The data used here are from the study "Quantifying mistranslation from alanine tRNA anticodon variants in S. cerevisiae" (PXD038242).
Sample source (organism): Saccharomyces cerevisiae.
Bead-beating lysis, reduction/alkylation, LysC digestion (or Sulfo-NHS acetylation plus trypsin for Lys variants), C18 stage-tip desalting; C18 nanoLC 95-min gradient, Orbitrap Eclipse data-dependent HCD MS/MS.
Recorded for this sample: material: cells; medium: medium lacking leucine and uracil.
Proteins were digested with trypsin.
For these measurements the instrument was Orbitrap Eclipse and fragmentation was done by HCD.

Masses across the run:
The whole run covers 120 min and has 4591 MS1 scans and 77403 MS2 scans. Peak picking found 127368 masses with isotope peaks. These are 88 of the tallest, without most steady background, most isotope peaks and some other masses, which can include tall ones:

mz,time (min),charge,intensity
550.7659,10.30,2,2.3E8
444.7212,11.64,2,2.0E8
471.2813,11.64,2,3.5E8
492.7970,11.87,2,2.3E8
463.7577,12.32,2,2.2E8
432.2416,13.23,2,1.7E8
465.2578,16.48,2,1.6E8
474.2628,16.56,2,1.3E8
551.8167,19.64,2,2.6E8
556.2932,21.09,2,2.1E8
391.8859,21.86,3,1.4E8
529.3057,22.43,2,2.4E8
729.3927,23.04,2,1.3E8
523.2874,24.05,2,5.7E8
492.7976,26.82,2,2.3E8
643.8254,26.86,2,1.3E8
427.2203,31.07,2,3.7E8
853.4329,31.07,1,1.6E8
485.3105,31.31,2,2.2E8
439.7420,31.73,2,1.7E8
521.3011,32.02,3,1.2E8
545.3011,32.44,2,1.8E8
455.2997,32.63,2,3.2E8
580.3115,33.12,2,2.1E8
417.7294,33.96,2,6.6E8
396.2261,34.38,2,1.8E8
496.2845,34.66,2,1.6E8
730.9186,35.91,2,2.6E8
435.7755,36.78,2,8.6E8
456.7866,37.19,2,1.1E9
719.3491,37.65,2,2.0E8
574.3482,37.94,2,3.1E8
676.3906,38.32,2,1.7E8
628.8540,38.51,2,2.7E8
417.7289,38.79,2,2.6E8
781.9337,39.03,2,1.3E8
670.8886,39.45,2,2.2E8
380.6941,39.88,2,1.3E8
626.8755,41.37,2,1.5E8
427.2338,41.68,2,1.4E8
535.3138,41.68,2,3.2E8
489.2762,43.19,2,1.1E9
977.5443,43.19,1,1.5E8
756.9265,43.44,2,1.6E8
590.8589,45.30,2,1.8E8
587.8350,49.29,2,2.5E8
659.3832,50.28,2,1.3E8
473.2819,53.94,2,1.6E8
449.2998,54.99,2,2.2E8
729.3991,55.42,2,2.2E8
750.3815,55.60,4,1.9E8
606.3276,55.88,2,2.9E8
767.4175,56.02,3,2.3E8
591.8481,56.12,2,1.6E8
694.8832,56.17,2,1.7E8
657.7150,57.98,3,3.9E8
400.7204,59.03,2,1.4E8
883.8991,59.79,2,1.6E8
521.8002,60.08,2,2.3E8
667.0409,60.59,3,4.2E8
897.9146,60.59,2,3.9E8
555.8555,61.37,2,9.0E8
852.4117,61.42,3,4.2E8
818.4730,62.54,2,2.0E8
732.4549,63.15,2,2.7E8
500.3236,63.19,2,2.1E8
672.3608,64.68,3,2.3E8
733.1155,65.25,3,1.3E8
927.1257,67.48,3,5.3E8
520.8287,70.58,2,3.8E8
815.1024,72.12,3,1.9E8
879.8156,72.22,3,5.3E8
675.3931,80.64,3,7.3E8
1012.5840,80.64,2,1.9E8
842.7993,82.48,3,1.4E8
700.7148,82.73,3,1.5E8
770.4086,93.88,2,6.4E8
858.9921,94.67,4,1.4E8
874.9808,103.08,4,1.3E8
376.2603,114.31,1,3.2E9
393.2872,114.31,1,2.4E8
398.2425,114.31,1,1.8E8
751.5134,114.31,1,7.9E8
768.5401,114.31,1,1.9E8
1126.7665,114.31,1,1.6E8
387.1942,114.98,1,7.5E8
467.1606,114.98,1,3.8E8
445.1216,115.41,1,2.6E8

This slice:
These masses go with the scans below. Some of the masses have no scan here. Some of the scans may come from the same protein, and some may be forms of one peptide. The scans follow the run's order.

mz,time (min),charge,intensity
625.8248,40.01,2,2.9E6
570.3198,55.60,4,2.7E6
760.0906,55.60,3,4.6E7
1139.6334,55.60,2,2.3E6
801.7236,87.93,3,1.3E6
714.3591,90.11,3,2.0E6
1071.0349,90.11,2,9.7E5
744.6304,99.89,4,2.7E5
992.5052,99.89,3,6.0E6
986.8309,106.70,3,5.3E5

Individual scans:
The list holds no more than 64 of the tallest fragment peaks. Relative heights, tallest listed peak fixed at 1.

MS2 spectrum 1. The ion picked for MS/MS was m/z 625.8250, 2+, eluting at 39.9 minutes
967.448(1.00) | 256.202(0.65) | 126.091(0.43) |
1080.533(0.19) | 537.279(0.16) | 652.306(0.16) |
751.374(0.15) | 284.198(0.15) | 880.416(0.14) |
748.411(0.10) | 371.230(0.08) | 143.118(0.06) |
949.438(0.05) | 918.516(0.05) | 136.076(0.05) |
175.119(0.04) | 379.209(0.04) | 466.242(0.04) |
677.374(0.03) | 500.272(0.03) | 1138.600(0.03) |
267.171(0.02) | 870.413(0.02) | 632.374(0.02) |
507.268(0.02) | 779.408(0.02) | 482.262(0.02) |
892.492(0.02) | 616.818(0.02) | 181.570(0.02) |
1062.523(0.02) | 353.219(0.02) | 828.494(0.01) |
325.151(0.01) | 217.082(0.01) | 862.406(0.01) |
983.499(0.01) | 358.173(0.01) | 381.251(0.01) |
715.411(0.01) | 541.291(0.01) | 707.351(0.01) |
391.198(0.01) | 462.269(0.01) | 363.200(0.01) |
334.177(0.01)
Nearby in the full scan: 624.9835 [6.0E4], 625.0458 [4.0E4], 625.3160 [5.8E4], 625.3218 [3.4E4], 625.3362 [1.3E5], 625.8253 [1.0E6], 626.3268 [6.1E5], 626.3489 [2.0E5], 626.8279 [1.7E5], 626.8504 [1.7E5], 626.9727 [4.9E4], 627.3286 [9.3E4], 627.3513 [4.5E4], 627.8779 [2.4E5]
Fragment annotation: 175.119 -> y1 +R; 379.209 -> y3 +GF; 466.242 -> y4 +S; 537.279 -> y5 +A; 652.306 -> y6 +D; 751.374 -> y7 +V; 880.416 -> y8 +E; 967.448 -> y9 +S; 1080.533 -> y10 +L; 284.198 -> b2 +K(+42.01)L; 371.230 -> b3 +S; 500.272 -> b4 +E; 862.406 -> y8-H2O; 949.438 -> y9-H2O; 1062.523 -> y10-H2O; 267.171 -> b2-NH3; 353.219 -> b3-H2O; 482.262 -> b4-H2O; 143.118 -> a1; 256.202 -> a2; 616.818 -> prec-H2O^2; 217.082 -> int. SE; 126.091 -> Imm-K(ac)-NH3
Proposed peptide: K(+42.01)LSEVDASGFR, very high

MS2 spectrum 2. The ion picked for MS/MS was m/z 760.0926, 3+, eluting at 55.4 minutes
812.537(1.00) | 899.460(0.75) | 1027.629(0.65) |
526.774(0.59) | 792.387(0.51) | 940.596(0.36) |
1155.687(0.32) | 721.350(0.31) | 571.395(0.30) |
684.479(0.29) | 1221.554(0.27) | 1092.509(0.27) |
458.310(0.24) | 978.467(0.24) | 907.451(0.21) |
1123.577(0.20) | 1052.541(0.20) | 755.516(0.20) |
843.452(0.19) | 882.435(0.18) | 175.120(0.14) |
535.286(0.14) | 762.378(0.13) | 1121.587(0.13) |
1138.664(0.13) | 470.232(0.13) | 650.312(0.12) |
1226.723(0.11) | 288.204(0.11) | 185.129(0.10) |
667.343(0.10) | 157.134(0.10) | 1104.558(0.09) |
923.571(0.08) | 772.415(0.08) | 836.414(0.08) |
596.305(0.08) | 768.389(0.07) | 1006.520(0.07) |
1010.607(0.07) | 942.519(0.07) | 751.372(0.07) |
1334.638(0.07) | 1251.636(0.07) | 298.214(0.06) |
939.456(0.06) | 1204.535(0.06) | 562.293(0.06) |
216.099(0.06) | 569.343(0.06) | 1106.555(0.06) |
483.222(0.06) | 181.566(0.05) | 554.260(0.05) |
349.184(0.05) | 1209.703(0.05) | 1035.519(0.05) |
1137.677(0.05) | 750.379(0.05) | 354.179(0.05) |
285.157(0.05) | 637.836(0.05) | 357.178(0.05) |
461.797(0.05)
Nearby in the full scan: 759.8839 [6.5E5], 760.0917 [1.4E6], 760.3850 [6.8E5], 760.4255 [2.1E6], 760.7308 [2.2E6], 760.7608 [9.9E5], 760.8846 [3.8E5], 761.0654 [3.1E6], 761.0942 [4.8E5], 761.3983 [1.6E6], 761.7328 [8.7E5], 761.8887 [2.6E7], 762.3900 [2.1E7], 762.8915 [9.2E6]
Fragment annotation: 175.120 -> y1 +R; 288.204 -> y2 +I; 458.310 -> y3 +K(+42.01); 571.395 -> y4 +L; 684.479 -> y5 +L; 755.516 -> y6 +A; 812.537 -> y7 +G; 940.596 -> y8 +Q; 1027.629 -> y9 +S; 1155.687 -> y10 +Q; 1226.723 -> y11 +A; 596.305 -> b5; 667.343 -> b6 +A; 768.389 -> b7 +T; 882.435 -> b8 +N; 1052.541 -> b9 +K(+42.01); 526.774 -> b9^2; 1123.577 -> b10 +A; 562.293 -> b10^2; 1251.636 -> b11 +Q; 762.378 -> b14^2 +SQG; 923.571 -> y8-NH3; 1010.607 -> y9-NH3; 1137.677 -> y10-H2O; 1138.664 -> y10-NH3; 569.343 -> y10-H2O^2; 1209.703 -> y11-NH3; 650.312 -> b6-NH3; 750.379 -> b7-H2O; 751.372 -> b7-NH3; 1035.519 -> b9-NH3; 1106.555 -> b10-NH3; 157.134 -> int. AL-CO; 185.129 -> int. AL; 216.099 -> int. TN; 285.157 -> int. NK(+42.01); 298.214 -> int. ALL; 354.179 -> int. PQQ; 483.222 -> int. PQQE; 554.260 -> int. PQQEA
Proposed peptide: IPQQEATNK(+42.01)AQSQGALLK(+42.01)IR, high

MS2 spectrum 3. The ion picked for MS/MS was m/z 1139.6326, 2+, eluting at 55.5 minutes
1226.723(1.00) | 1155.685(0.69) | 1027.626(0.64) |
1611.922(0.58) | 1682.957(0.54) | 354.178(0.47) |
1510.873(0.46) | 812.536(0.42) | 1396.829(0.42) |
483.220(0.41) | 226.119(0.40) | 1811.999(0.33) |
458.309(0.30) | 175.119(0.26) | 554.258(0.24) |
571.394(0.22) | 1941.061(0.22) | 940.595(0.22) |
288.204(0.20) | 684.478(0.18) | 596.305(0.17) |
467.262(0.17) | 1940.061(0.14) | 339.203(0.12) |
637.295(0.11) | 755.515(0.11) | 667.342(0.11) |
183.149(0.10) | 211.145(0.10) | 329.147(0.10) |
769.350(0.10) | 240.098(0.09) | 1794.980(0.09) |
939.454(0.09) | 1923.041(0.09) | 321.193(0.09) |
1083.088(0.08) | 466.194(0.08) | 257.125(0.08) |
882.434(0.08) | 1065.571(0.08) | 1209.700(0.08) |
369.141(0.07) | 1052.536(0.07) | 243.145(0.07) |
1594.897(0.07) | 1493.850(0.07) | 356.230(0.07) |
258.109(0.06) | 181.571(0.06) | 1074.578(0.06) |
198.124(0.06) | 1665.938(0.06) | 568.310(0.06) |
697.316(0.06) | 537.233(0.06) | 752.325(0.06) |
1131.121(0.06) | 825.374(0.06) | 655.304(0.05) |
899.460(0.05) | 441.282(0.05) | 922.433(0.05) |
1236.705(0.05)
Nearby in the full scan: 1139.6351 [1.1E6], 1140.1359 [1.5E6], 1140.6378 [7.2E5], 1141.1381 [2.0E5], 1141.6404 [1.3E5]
Same neutral mass as scan 2, in a different charge state and at about the same time. Shared peaks include that scan's y4, y5, y6, y7, y8, y9, y10 and y11.
Fragment annotation: 175.119 -> y1 +R; 288.204 -> y2 +I; 458.309 -> y3 +K(+42.01); 571.394 -> y4 +L; 684.478 -> y5 +L; 755.515 -> y6 +A; 812.536 -> y7 +G; 940.595 -> y8 +Q; 1027.626 -> y9 +S; 1155.685 -> y10 +Q; 1226.723 -> y11 +A; 1396.829 -> y12 +K(+42.01); 1510.873 -> y13 +N; 1611.922 -> y14 +T; 1682.957 -> y15 +A; 1811.999 -> y16 +E; 1940.061 -> y17 +Q; 1083.088 -> y19^2 +PQ; 211.145 -> b2 +IP; 339.203 -> b3 +Q; 467.262 -> b4 +Q; 596.305 -> b5 +E; 667.342 -> b6 +A; 882.434 -> b8 +TN; 1052.536 -> b9 +K(+42.01); 441.282 -> y3-NH3; 1209.700 -> y11-NH3; 1493.850 -> y13-NH3; 1594.897 -> y14-NH3; 1665.938 -> y15-NH3; 1794.980 -> y16-NH3; 1923.041 -> y17-NH3; 1074.578 -> y19-NH3^2; 321.193 -> b3-H2O; 183.149 -> a2; 568.310 -> a5; 1131.121 -> prec-NH3^2; 198.124 -> int. PQ-CO; 226.119 -> int. PQ; 240.098 -> int. QE-H2O; 257.125 -> int. QQ; 258.109 -> int. QE; 329.147 -> int. QEA; 354.178 -> int. PQQ; 483.220 -> int. PQQE; 554.258 -> int. PQQEA; 655.304 -> int. PQQEAT; 1941.061 -> y17+i
Proposed peptide: IPQQEATNK(+42.01)AQSQGALLK(+42.01)IR, high

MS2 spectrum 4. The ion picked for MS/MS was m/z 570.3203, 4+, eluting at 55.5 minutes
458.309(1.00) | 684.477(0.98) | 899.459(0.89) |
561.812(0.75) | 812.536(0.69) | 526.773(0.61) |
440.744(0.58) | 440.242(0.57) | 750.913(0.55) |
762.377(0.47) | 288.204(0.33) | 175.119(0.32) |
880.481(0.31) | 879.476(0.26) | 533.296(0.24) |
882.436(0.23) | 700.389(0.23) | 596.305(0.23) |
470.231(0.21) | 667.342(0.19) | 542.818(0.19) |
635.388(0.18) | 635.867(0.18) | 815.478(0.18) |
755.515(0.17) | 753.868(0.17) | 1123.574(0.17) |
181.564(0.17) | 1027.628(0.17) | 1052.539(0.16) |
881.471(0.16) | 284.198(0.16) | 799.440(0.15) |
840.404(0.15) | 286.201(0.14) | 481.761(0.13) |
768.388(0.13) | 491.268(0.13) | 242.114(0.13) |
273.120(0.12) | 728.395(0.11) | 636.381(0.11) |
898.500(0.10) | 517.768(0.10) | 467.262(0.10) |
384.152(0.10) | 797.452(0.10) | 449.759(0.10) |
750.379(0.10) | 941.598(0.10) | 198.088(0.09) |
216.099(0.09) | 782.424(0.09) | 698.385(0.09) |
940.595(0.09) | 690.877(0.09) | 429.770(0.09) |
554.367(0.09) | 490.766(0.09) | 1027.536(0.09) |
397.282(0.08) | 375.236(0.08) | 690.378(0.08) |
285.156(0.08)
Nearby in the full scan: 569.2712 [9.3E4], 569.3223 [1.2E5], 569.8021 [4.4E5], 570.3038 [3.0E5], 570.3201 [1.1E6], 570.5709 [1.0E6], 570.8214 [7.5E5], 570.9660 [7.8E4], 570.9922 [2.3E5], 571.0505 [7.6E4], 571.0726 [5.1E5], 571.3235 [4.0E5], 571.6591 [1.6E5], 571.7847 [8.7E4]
The same neutral mass as scan 3, at another charge and at about the same time. Recurring here: scan 3's y1, y2, y3, y5, y6, y7, y8 and y9.
Fragment annotation: 175.119 -> y1 +R; 288.204 -> y2 +I; 458.309 -> y3 +K(+42.01); 286.201 -> y4^2 +L; 684.477 -> y5 +L; 755.515 -> y6 +A; 812.536 -> y7 +G; 940.595 -> y8 +Q; 1027.628 -> y9 +S; 467.262 -> b4; 596.305 -> b5 +E; 667.342 -> b6 +A; 768.388 -> b7 +T; 882.436 -> b8 +N; 1052.539 -> b9 +K(+42.01); 526.773 -> b9^2; 1123.574 -> b10 +A; 762.377 -> b14^2; 554.367 -> y4-NH3; 797.452 -> y14-H2O^2; 750.379 -> b7-H2O; 517.768 -> b9-H2O^2; 753.868 -> b14-NH3^2; 198.088 -> int. TN-H2O; 216.099 -> int. TN; 273.120 -> int. SQG; 284.198 -> int. LK(+42.01); 285.156 -> int. NK(+42.01); 397.282 -> int. LLK(+42.01); 941.598 -> y8+i
Proposed peptide: IPQQEATNK(+42.01)AQSQGALLK(+42.01)IR, high

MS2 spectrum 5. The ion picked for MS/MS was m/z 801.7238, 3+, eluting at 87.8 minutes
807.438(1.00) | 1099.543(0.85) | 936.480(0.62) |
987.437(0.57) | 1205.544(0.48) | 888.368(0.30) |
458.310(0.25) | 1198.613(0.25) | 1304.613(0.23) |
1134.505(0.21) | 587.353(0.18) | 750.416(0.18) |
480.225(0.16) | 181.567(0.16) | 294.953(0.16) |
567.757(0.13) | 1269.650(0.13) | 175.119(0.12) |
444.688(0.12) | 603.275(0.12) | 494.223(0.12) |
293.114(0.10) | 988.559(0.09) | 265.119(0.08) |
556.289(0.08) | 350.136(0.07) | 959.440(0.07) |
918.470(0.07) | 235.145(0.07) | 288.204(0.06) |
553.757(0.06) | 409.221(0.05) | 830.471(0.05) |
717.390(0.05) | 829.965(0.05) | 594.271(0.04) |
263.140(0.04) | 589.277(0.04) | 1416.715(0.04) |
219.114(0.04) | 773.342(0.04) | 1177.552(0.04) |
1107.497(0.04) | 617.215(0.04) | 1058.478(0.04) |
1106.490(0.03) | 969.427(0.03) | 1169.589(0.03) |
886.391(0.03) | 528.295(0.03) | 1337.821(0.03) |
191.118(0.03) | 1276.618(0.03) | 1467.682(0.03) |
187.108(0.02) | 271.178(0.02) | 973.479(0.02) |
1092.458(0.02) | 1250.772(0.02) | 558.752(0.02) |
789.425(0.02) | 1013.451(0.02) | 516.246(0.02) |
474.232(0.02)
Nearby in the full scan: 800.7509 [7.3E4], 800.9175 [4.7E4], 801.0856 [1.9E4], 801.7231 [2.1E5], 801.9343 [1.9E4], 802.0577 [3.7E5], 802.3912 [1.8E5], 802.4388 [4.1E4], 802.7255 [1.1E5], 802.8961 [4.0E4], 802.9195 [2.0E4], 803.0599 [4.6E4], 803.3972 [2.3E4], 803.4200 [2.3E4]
Fragment annotation: 175.119 -> y1 +R; 288.204 -> y2 +L; 458.310 -> y4 +GL; 587.353 -> y5 +E; 750.416 -> y6 +Y; 807.438 -> y7 +G; 936.480 -> y8 +E; 1099.543 -> y9 +Y; 1198.613 -> y10 +V; 1269.650 -> y11 +A; 1416.715 -> y12 +F; 409.221 -> b4; 556.289 -> b5 +F; 773.342 -> b7 +GC(+57.02); 888.368 -> b8 +D; 444.688 -> b8^2; 987.437 -> b9 +V; 494.223 -> b9^2; 1134.505 -> b10 +F; 567.757 -> b10^2; 1205.544 -> b11 +A; 603.275 -> b11^2; 1304.613 -> b12 +V; 1467.682 -> b13 +Y; 1058.478 -> b19^2; 271.178 -> y2-NH3; 789.425 -> y7-H2O; 918.470 -> y8-H2O; 969.427 -> b9-H2O; 558.752 -> b10-H2O^2; 594.271 -> b11-H2O^2; 528.295 -> a5; 959.440 -> a9; 1177.552 -> a11; 1276.618 -> a12; 191.118 -> int. FA-CO; 219.114 -> int. FA; 235.145 -> int. VY-CO; 263.140 -> int. VY; 265.119 -> int. YE-CO; 293.114 -> int. YE; 350.136 -> int. YEG
Proposed peptide: TGIHFGC(+57.02)DVFAVYEGYEGLLR, very high

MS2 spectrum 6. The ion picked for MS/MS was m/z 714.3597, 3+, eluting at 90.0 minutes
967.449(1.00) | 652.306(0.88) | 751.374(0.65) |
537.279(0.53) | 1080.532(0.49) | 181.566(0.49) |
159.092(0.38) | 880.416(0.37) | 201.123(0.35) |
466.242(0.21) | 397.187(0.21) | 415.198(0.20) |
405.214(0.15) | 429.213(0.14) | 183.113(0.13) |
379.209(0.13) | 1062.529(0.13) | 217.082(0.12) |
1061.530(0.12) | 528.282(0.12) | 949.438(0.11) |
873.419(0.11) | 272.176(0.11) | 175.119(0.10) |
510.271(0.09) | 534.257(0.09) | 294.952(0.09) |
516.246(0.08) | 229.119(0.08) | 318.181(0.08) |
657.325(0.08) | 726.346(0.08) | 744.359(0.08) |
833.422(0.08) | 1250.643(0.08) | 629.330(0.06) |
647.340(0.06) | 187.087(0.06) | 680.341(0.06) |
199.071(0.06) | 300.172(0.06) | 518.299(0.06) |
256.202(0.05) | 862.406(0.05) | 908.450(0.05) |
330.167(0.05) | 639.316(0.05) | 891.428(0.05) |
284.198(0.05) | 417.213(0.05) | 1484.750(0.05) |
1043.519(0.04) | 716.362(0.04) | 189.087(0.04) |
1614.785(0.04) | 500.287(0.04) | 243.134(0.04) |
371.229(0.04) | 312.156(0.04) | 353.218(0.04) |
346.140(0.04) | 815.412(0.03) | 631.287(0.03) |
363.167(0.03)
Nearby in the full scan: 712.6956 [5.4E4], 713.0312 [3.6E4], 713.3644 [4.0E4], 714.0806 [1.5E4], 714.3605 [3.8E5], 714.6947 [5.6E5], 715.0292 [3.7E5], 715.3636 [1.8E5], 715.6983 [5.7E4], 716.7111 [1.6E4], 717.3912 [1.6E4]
Against scan 1, the neutral mass is about 890.42 Da heavier. Shared peaks include that scan's y3, y4, y5, y6, y7, y8, y9 and y10.
Fragment annotation: 175.119 -> y1 +R; 379.209 -> y3 +GF; 466.242 -> y4 +S; 537.279 -> y5 +A; 652.306 -> y6 +D; 751.374 -> y7 +V; 880.416 -> y8 +E; 967.449 -> y9 +S; 1080.532 -> y10 +L; 1250.643 -> y11 +K(+42.01); 1484.750 -> y13 +SF; 229.119 -> b2 +EV; 415.198 -> b3 +W; 528.282 -> b4 +L; 657.325 -> b5 +E; 744.359 -> b6 +S; 891.428 -> b7 +F; 1061.530 -> b8 +K(+42.01); 862.406 -> y8-H2O; 949.438 -> y9-H2O; 1062.529 -> y10-H2O; 397.187 -> b3-H2O; 510.271 -> b4-H2O; 639.316 -> b5-H2O; 726.346 -> b6-H2O; 873.419 -> b7-H2O; 1043.519 -> b8-H2O; 201.123 -> a2; 500.287 -> a4; 629.330 -> a5; 716.362 -> a6; 189.087 -> int. ES-CO; 199.071 -> int. ES-H2O; 217.082 -> int. ES; 243.134 -> int. LE; 256.202 -> int. K(+42.01)L-CO; 272.176 -> int. WL-CO; 284.198 -> int. K(+42.01)L; 300.172 -> int. WL; 312.156 -> int. LES-H2O; 318.181 -> int. FK(+42.01); 330.167 -> int. LES; 353.218 -> int. K(+42.01)LS-H2O; 363.167 -> int. ASGF; 371.229 -> int. K(+42.01)LS; 405.214 -> int. SFK(+42.01); 429.213 -> int. WLE; 516.246 -> int. WLES; 518.299 -> int. SFK(+42.01)L; 534.257 -> int. ESFK(+42.01); 159.092 -> Imm-W
Proposed peptide: EVWLESFK(+42.01)LSEVDASGFR, very high

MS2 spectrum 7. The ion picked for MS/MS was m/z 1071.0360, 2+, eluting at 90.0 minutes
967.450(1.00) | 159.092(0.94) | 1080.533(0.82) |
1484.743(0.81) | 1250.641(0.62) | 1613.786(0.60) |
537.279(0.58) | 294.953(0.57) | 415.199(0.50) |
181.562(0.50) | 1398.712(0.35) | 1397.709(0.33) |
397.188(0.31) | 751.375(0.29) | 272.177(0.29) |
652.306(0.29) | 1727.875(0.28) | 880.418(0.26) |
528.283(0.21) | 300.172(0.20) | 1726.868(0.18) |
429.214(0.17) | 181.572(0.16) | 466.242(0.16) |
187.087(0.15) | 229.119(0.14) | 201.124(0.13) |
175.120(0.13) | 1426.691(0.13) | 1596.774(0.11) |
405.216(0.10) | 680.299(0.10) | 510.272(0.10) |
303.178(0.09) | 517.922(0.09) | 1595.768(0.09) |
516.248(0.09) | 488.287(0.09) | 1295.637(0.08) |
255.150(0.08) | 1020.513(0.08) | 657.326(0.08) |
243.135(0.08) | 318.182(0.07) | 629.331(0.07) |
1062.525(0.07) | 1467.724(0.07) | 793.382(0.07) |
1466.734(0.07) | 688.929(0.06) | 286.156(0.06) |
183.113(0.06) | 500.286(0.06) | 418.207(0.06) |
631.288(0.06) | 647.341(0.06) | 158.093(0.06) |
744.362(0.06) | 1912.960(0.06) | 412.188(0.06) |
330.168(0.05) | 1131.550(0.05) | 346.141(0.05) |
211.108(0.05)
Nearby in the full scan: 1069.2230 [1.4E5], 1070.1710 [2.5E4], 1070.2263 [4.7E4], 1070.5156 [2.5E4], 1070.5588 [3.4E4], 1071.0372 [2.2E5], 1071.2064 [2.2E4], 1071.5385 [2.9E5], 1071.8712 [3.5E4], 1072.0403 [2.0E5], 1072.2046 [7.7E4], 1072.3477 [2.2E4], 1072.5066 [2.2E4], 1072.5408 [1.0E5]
The same neutral mass as scan 6, in a different charge state and at about the same time. Recurring here: scan 6's y5, y6, y7, y8, y9, y10, y11 and y13.
Fragment annotation: 175.120 -> y1 +R; 466.242 -> y4 +SGF; 537.279 -> y5 +A; 652.306 -> y6 +D; 751.375 -> y7 +V; 880.418 -> y8 +E; 967.450 -> y9 +S; 1080.533 -> y10 +L; 1250.641 -> y11 +K(+42.01); 1397.709 -> y12 +F; 1484.743 -> y13 +S; 1613.786 -> y14 +E; 1726.868 -> y15 +L; 1912.960 -> y16 +W; 229.119 -> b2 +EV; 415.199 -> b3 +W; 528.283 -> b4 +L; 657.326 -> b5 +E; 744.362 -> b6 +S; 158.093 -> y1-NH3; 1466.734 -> y13-H2O; 1467.724 -> y13-NH3; 1595.768 -> y14-H2O; 211.108 -> b2-H2O; 397.188 -> b3-H2O; 510.272 -> b4-H2O; 201.124 -> a2; 500.286 -> a4; 629.331 -> a5; 1062.525 -> prec-NH3^2; 243.135 -> int. LE; 272.177 -> int. WL-CO; 286.156 -> int. VW; 300.172 -> int. WL; 318.182 -> int. FK(+42.01); 330.168 -> int. LES; 405.216 -> int. SFK(+42.01); 429.214 -> int. WLE; 516.248 -> int. WLES; 159.092 -> Imm-W; 1398.712 -> y12+i; 1596.774 -> y14-H2O+i; 1727.875 -> y15+i
Proposed peptide: EVWLESFK(+42.01)LSEVDASGFR, very high

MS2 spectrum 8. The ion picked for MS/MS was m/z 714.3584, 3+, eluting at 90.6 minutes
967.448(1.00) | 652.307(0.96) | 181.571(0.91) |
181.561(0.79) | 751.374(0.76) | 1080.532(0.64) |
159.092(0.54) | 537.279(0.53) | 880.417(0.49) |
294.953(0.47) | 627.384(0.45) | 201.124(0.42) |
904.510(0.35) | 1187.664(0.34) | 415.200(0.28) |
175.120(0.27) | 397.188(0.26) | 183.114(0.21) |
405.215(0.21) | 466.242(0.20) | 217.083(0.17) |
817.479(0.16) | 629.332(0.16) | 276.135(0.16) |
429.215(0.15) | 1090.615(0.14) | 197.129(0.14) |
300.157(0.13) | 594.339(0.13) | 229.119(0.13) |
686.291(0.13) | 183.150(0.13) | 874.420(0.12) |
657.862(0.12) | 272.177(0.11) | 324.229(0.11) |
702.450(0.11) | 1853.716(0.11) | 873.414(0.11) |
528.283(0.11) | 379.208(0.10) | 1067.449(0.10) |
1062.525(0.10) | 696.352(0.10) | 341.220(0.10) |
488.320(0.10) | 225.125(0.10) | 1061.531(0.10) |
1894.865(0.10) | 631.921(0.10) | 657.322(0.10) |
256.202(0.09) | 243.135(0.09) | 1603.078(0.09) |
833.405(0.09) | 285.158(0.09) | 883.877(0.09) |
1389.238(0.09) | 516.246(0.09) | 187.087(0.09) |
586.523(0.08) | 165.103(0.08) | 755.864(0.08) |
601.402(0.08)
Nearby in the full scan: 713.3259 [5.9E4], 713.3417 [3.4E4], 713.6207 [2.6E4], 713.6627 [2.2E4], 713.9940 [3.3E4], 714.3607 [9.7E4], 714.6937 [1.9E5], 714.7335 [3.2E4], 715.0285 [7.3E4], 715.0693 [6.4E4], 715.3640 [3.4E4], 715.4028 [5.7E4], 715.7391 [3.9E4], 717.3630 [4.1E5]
The same precursor as scan 6. Recurring here: scan 6's y3, y4, y5, y6, y7, y8, y9 and y10.
Fragment annotation: 175.120 -> y1 +R; 379.208 -> y3 +GF; 466.242 -> y4 +S; 537.279 -> y5 +A; 652.307 -> y6 +D; 751.374 -> y7 +V; 880.417 -> y8 +E; 967.448 -> y9 +S; 1080.532 -> y10 +L; 229.119 -> b2 +EV; 415.200 -> b3 +W; 528.283 -> b4 +L; 657.322 -> b5 +E; 1061.531 -> b8 +SFK(+42.01); 1062.525 -> y10-H2O; 397.188 -> b3-H2O; 873.414 -> b7-H2O; 201.124 -> a2; 629.332 -> a5; 217.083 -> int. ES; 225.125 -> int. LE-H2O; 243.135 -> int. LE; 405.215 -> int. SFK(+42.01); 429.215 -> int. WLE; 516.246 -> int. WLES; 159.092 -> Imm-W; 874.420 -> b7-H2O+i
Proposed peptide: EVWLESFK(+42.01)LSEVDASGFR, very high

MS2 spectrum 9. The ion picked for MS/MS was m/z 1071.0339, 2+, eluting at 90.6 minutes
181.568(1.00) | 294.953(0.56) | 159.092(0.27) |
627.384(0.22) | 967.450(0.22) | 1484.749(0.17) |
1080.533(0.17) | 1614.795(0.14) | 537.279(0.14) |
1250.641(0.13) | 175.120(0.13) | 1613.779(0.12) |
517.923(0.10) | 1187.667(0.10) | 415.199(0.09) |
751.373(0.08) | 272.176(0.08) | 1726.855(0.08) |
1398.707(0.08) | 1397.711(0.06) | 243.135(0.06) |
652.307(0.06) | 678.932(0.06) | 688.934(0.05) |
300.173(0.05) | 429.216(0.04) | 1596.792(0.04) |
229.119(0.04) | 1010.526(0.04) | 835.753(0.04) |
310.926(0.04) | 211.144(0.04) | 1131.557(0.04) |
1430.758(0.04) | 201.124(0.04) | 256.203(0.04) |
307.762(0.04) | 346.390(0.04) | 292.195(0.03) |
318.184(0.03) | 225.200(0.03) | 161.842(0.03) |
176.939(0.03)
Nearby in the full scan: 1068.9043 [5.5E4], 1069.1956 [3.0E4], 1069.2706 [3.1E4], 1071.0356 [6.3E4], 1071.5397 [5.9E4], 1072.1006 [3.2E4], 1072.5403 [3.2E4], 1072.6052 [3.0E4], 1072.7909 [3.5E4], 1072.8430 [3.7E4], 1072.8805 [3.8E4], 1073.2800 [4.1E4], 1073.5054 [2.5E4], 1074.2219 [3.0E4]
Same neutral mass as scan 8, in a different charge state and at about the same time. The peaks in common include that scan's b2, b3, y1, y5, y6, y7, y9 and y10.
Fragment annotation: 175.120 -> y1 +R; 537.279 -> y5; 652.307 -> y6 +D; 751.373 -> y7 +V; 967.450 -> y9 +SE; 1080.533 -> y10 +L; 1250.641 -> y11 +K(+42.01); 1397.711 -> y12 +F; 1484.749 -> y13 +S; 1613.779 -> y14 +E; 1726.855 -> y15 +L; 229.119 -> b2 +EV; 415.199 -> b3 +W; 201.124 -> a2; 429.216 -> int. WLE; 159.092 -> Imm-W; 1398.707 -> y12+i; 1614.795 -> y14+i
Proposed peptide: EVWLESFK(+42.01)LSEVDASGFR, very high

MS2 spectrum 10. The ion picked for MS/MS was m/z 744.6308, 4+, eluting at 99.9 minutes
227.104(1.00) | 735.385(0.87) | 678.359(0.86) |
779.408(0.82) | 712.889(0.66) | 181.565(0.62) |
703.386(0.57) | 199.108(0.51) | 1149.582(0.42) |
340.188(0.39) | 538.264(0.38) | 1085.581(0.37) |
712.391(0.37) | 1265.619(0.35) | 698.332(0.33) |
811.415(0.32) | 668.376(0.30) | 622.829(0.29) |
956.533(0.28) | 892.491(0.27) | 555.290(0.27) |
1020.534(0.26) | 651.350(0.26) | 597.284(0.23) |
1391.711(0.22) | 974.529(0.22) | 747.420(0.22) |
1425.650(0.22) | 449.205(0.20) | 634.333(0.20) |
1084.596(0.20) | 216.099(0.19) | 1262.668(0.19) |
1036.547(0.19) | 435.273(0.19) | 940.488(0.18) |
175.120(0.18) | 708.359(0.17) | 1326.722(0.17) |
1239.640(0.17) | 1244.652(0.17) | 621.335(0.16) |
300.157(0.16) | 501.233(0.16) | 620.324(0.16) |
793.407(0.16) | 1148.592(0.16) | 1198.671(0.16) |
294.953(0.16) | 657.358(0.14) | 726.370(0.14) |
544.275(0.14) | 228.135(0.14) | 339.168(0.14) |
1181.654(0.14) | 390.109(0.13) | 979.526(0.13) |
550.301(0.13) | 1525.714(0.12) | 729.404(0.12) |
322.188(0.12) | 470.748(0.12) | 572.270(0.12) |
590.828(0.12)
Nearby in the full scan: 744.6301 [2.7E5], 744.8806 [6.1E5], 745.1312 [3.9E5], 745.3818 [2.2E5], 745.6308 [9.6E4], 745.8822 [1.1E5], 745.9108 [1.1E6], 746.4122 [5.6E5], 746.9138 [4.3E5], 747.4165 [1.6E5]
Fragment annotation: 175.120 -> y1 +R; 322.188 -> y2 +F; 435.273 -> y3 +L; 550.301 -> y4 +D; 621.335 -> y5 +A; 678.359 -> y6 +G; 779.408 -> y7 +T; 892.491 -> y8 +L; 979.526 -> y9 +S; 1036.547 -> y10 +G; 1265.619 -> y13 +GGD; 1425.650 -> y14 +C(+57.02); 555.290 -> b6; 668.376 -> b7 +I; 940.488 -> b10 +SQG; 1239.640 -> b13 +IDA; 538.264 -> b6-NH3; 651.350 -> b7-NH3; 300.157 -> int. IDA; 390.109 -> int. C(+57.02)GGD
Proposed peptide: QAAGNLISQGIDALVVC(+57.02)GGDGSLTGADLFR, very high

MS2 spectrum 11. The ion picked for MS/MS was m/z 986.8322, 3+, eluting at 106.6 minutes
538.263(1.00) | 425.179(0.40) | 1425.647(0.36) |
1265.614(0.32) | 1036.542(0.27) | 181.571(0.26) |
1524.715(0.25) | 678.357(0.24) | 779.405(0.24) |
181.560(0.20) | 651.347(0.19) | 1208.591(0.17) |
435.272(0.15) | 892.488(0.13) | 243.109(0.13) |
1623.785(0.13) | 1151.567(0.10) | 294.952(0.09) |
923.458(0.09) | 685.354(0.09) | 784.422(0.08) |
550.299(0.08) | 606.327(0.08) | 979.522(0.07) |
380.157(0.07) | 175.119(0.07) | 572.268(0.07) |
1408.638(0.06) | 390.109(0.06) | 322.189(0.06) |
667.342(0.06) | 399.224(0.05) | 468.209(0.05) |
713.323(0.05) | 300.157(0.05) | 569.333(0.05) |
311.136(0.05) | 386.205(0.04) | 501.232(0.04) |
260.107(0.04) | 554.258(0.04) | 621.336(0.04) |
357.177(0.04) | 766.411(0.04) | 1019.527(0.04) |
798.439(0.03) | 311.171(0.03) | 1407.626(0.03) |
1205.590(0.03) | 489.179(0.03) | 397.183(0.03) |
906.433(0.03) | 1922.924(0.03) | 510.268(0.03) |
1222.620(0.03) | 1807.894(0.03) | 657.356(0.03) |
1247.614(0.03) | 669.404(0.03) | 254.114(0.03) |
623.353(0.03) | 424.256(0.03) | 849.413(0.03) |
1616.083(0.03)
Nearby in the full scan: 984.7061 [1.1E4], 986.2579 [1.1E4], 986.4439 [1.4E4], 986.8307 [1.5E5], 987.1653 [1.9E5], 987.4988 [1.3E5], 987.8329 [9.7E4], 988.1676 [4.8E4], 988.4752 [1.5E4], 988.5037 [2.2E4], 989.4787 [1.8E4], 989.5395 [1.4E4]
Relative to scan 10, the neutral mass is about 17.02 Da lighter. The peaks in common include that scan's y4, y5, y6, y7, y8, y9, y13 and y14. Shifted by that mass: scan 10's b6 to 538.263, b7 to 651.347, b10 to 923.458.
Fragment annotation: 175.119 -> y1 +R; 322.189 -> y2 +F; 435.272 -> y3 +L; 550.299 -> y4 +D; 621.336 -> y5 +A; 311.171 -> y5^2; 678.357 -> y6 +G; 779.405 -> y7 +T; 892.488 -> y8 +L; 979.522 -> y9 +S; 1208.591 -> y12 +GDG; 1265.614 -> y13 +G; 1425.647 -> y14 +C(+57.02); 713.323 -> y14^2; 1524.715 -> y15 +V; 1623.785 -> y16 +V; 254.114 -> b3 +(-17.03)-QAA; 311.136 -> b4 +G; 425.179 -> b5 +N; 538.263 -> b6 +L; 651.347 -> b7 +I; 923.458 -> b10 +SQG; 1036.542 -> b11 +I; 1151.567 -> b12 +D; 1807.894 -> b19; 1922.924 -> b20 +D; 1247.614 -> y13-H2O; 1407.626 -> y14-H2O; 849.413 -> b9-NH3; 906.433 -> b10-NH3; 1205.590 -> b13-NH3; 397.183 -> a5; 510.268 -> a6; 623.353 -> a7; 243.109 -> int. AGN; 260.107 -> int. VC(+57.02); 300.157 -> int. IDA; 357.177 -> int. GIDA; 386.205 -> int. ISQG; 390.109 -> int. C(+57.02)GGD; 399.224 -> int. DALV
Proposed peptide: (-17.03)-QAAGNLISQGIDALVVC(+57.02)GGDGSLTGADLFR, very high

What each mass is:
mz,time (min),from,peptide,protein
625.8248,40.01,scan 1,K(+42.01)LSEVDASGFR,PFK1
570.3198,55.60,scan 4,IPQQEATNK(+42.01)AQSQGALLK(+42.01)IR,PFK1
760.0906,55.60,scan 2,IPQQEATNK(+42.01)AQSQGALLK(+42.01)IR,PFK1
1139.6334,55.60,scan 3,IPQQEATNK(+42.01)AQSQGALLK(+42.01)IR,PFK1
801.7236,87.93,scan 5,TGIHFGC(+57.02)DVFAVYEGYEGLLR,PFK1
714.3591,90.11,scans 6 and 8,EVWLESFK(+42.01)LSEVDASGFR,PFK1
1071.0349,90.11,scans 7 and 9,EVWLESFK(+42.01)LSEVDASGFR,PFK1
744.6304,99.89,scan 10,QAAGNLISQGIDALVVC(+57.02)GGDGSLTGADLFR,PFK1
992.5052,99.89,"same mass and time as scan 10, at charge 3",QAAGNLISQGIDALVVC(+57.02)GGDGSLTGADLFR,PFK1
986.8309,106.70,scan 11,(-17.03)-QAAGNLISQGIDALVVC(+57.02)GGDGSLTGADLFR,PFK1

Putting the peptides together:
- Scans 1, 2, 3, 4, 5, 6, 7, 8, 9, 10 and 11: 5 peptides of ATP-dependent 6-phosphofructokinase subunit alpha (PFK1, P16861). These scans cover residues 63-100, 230-250 and 290-319 of its 987 residues.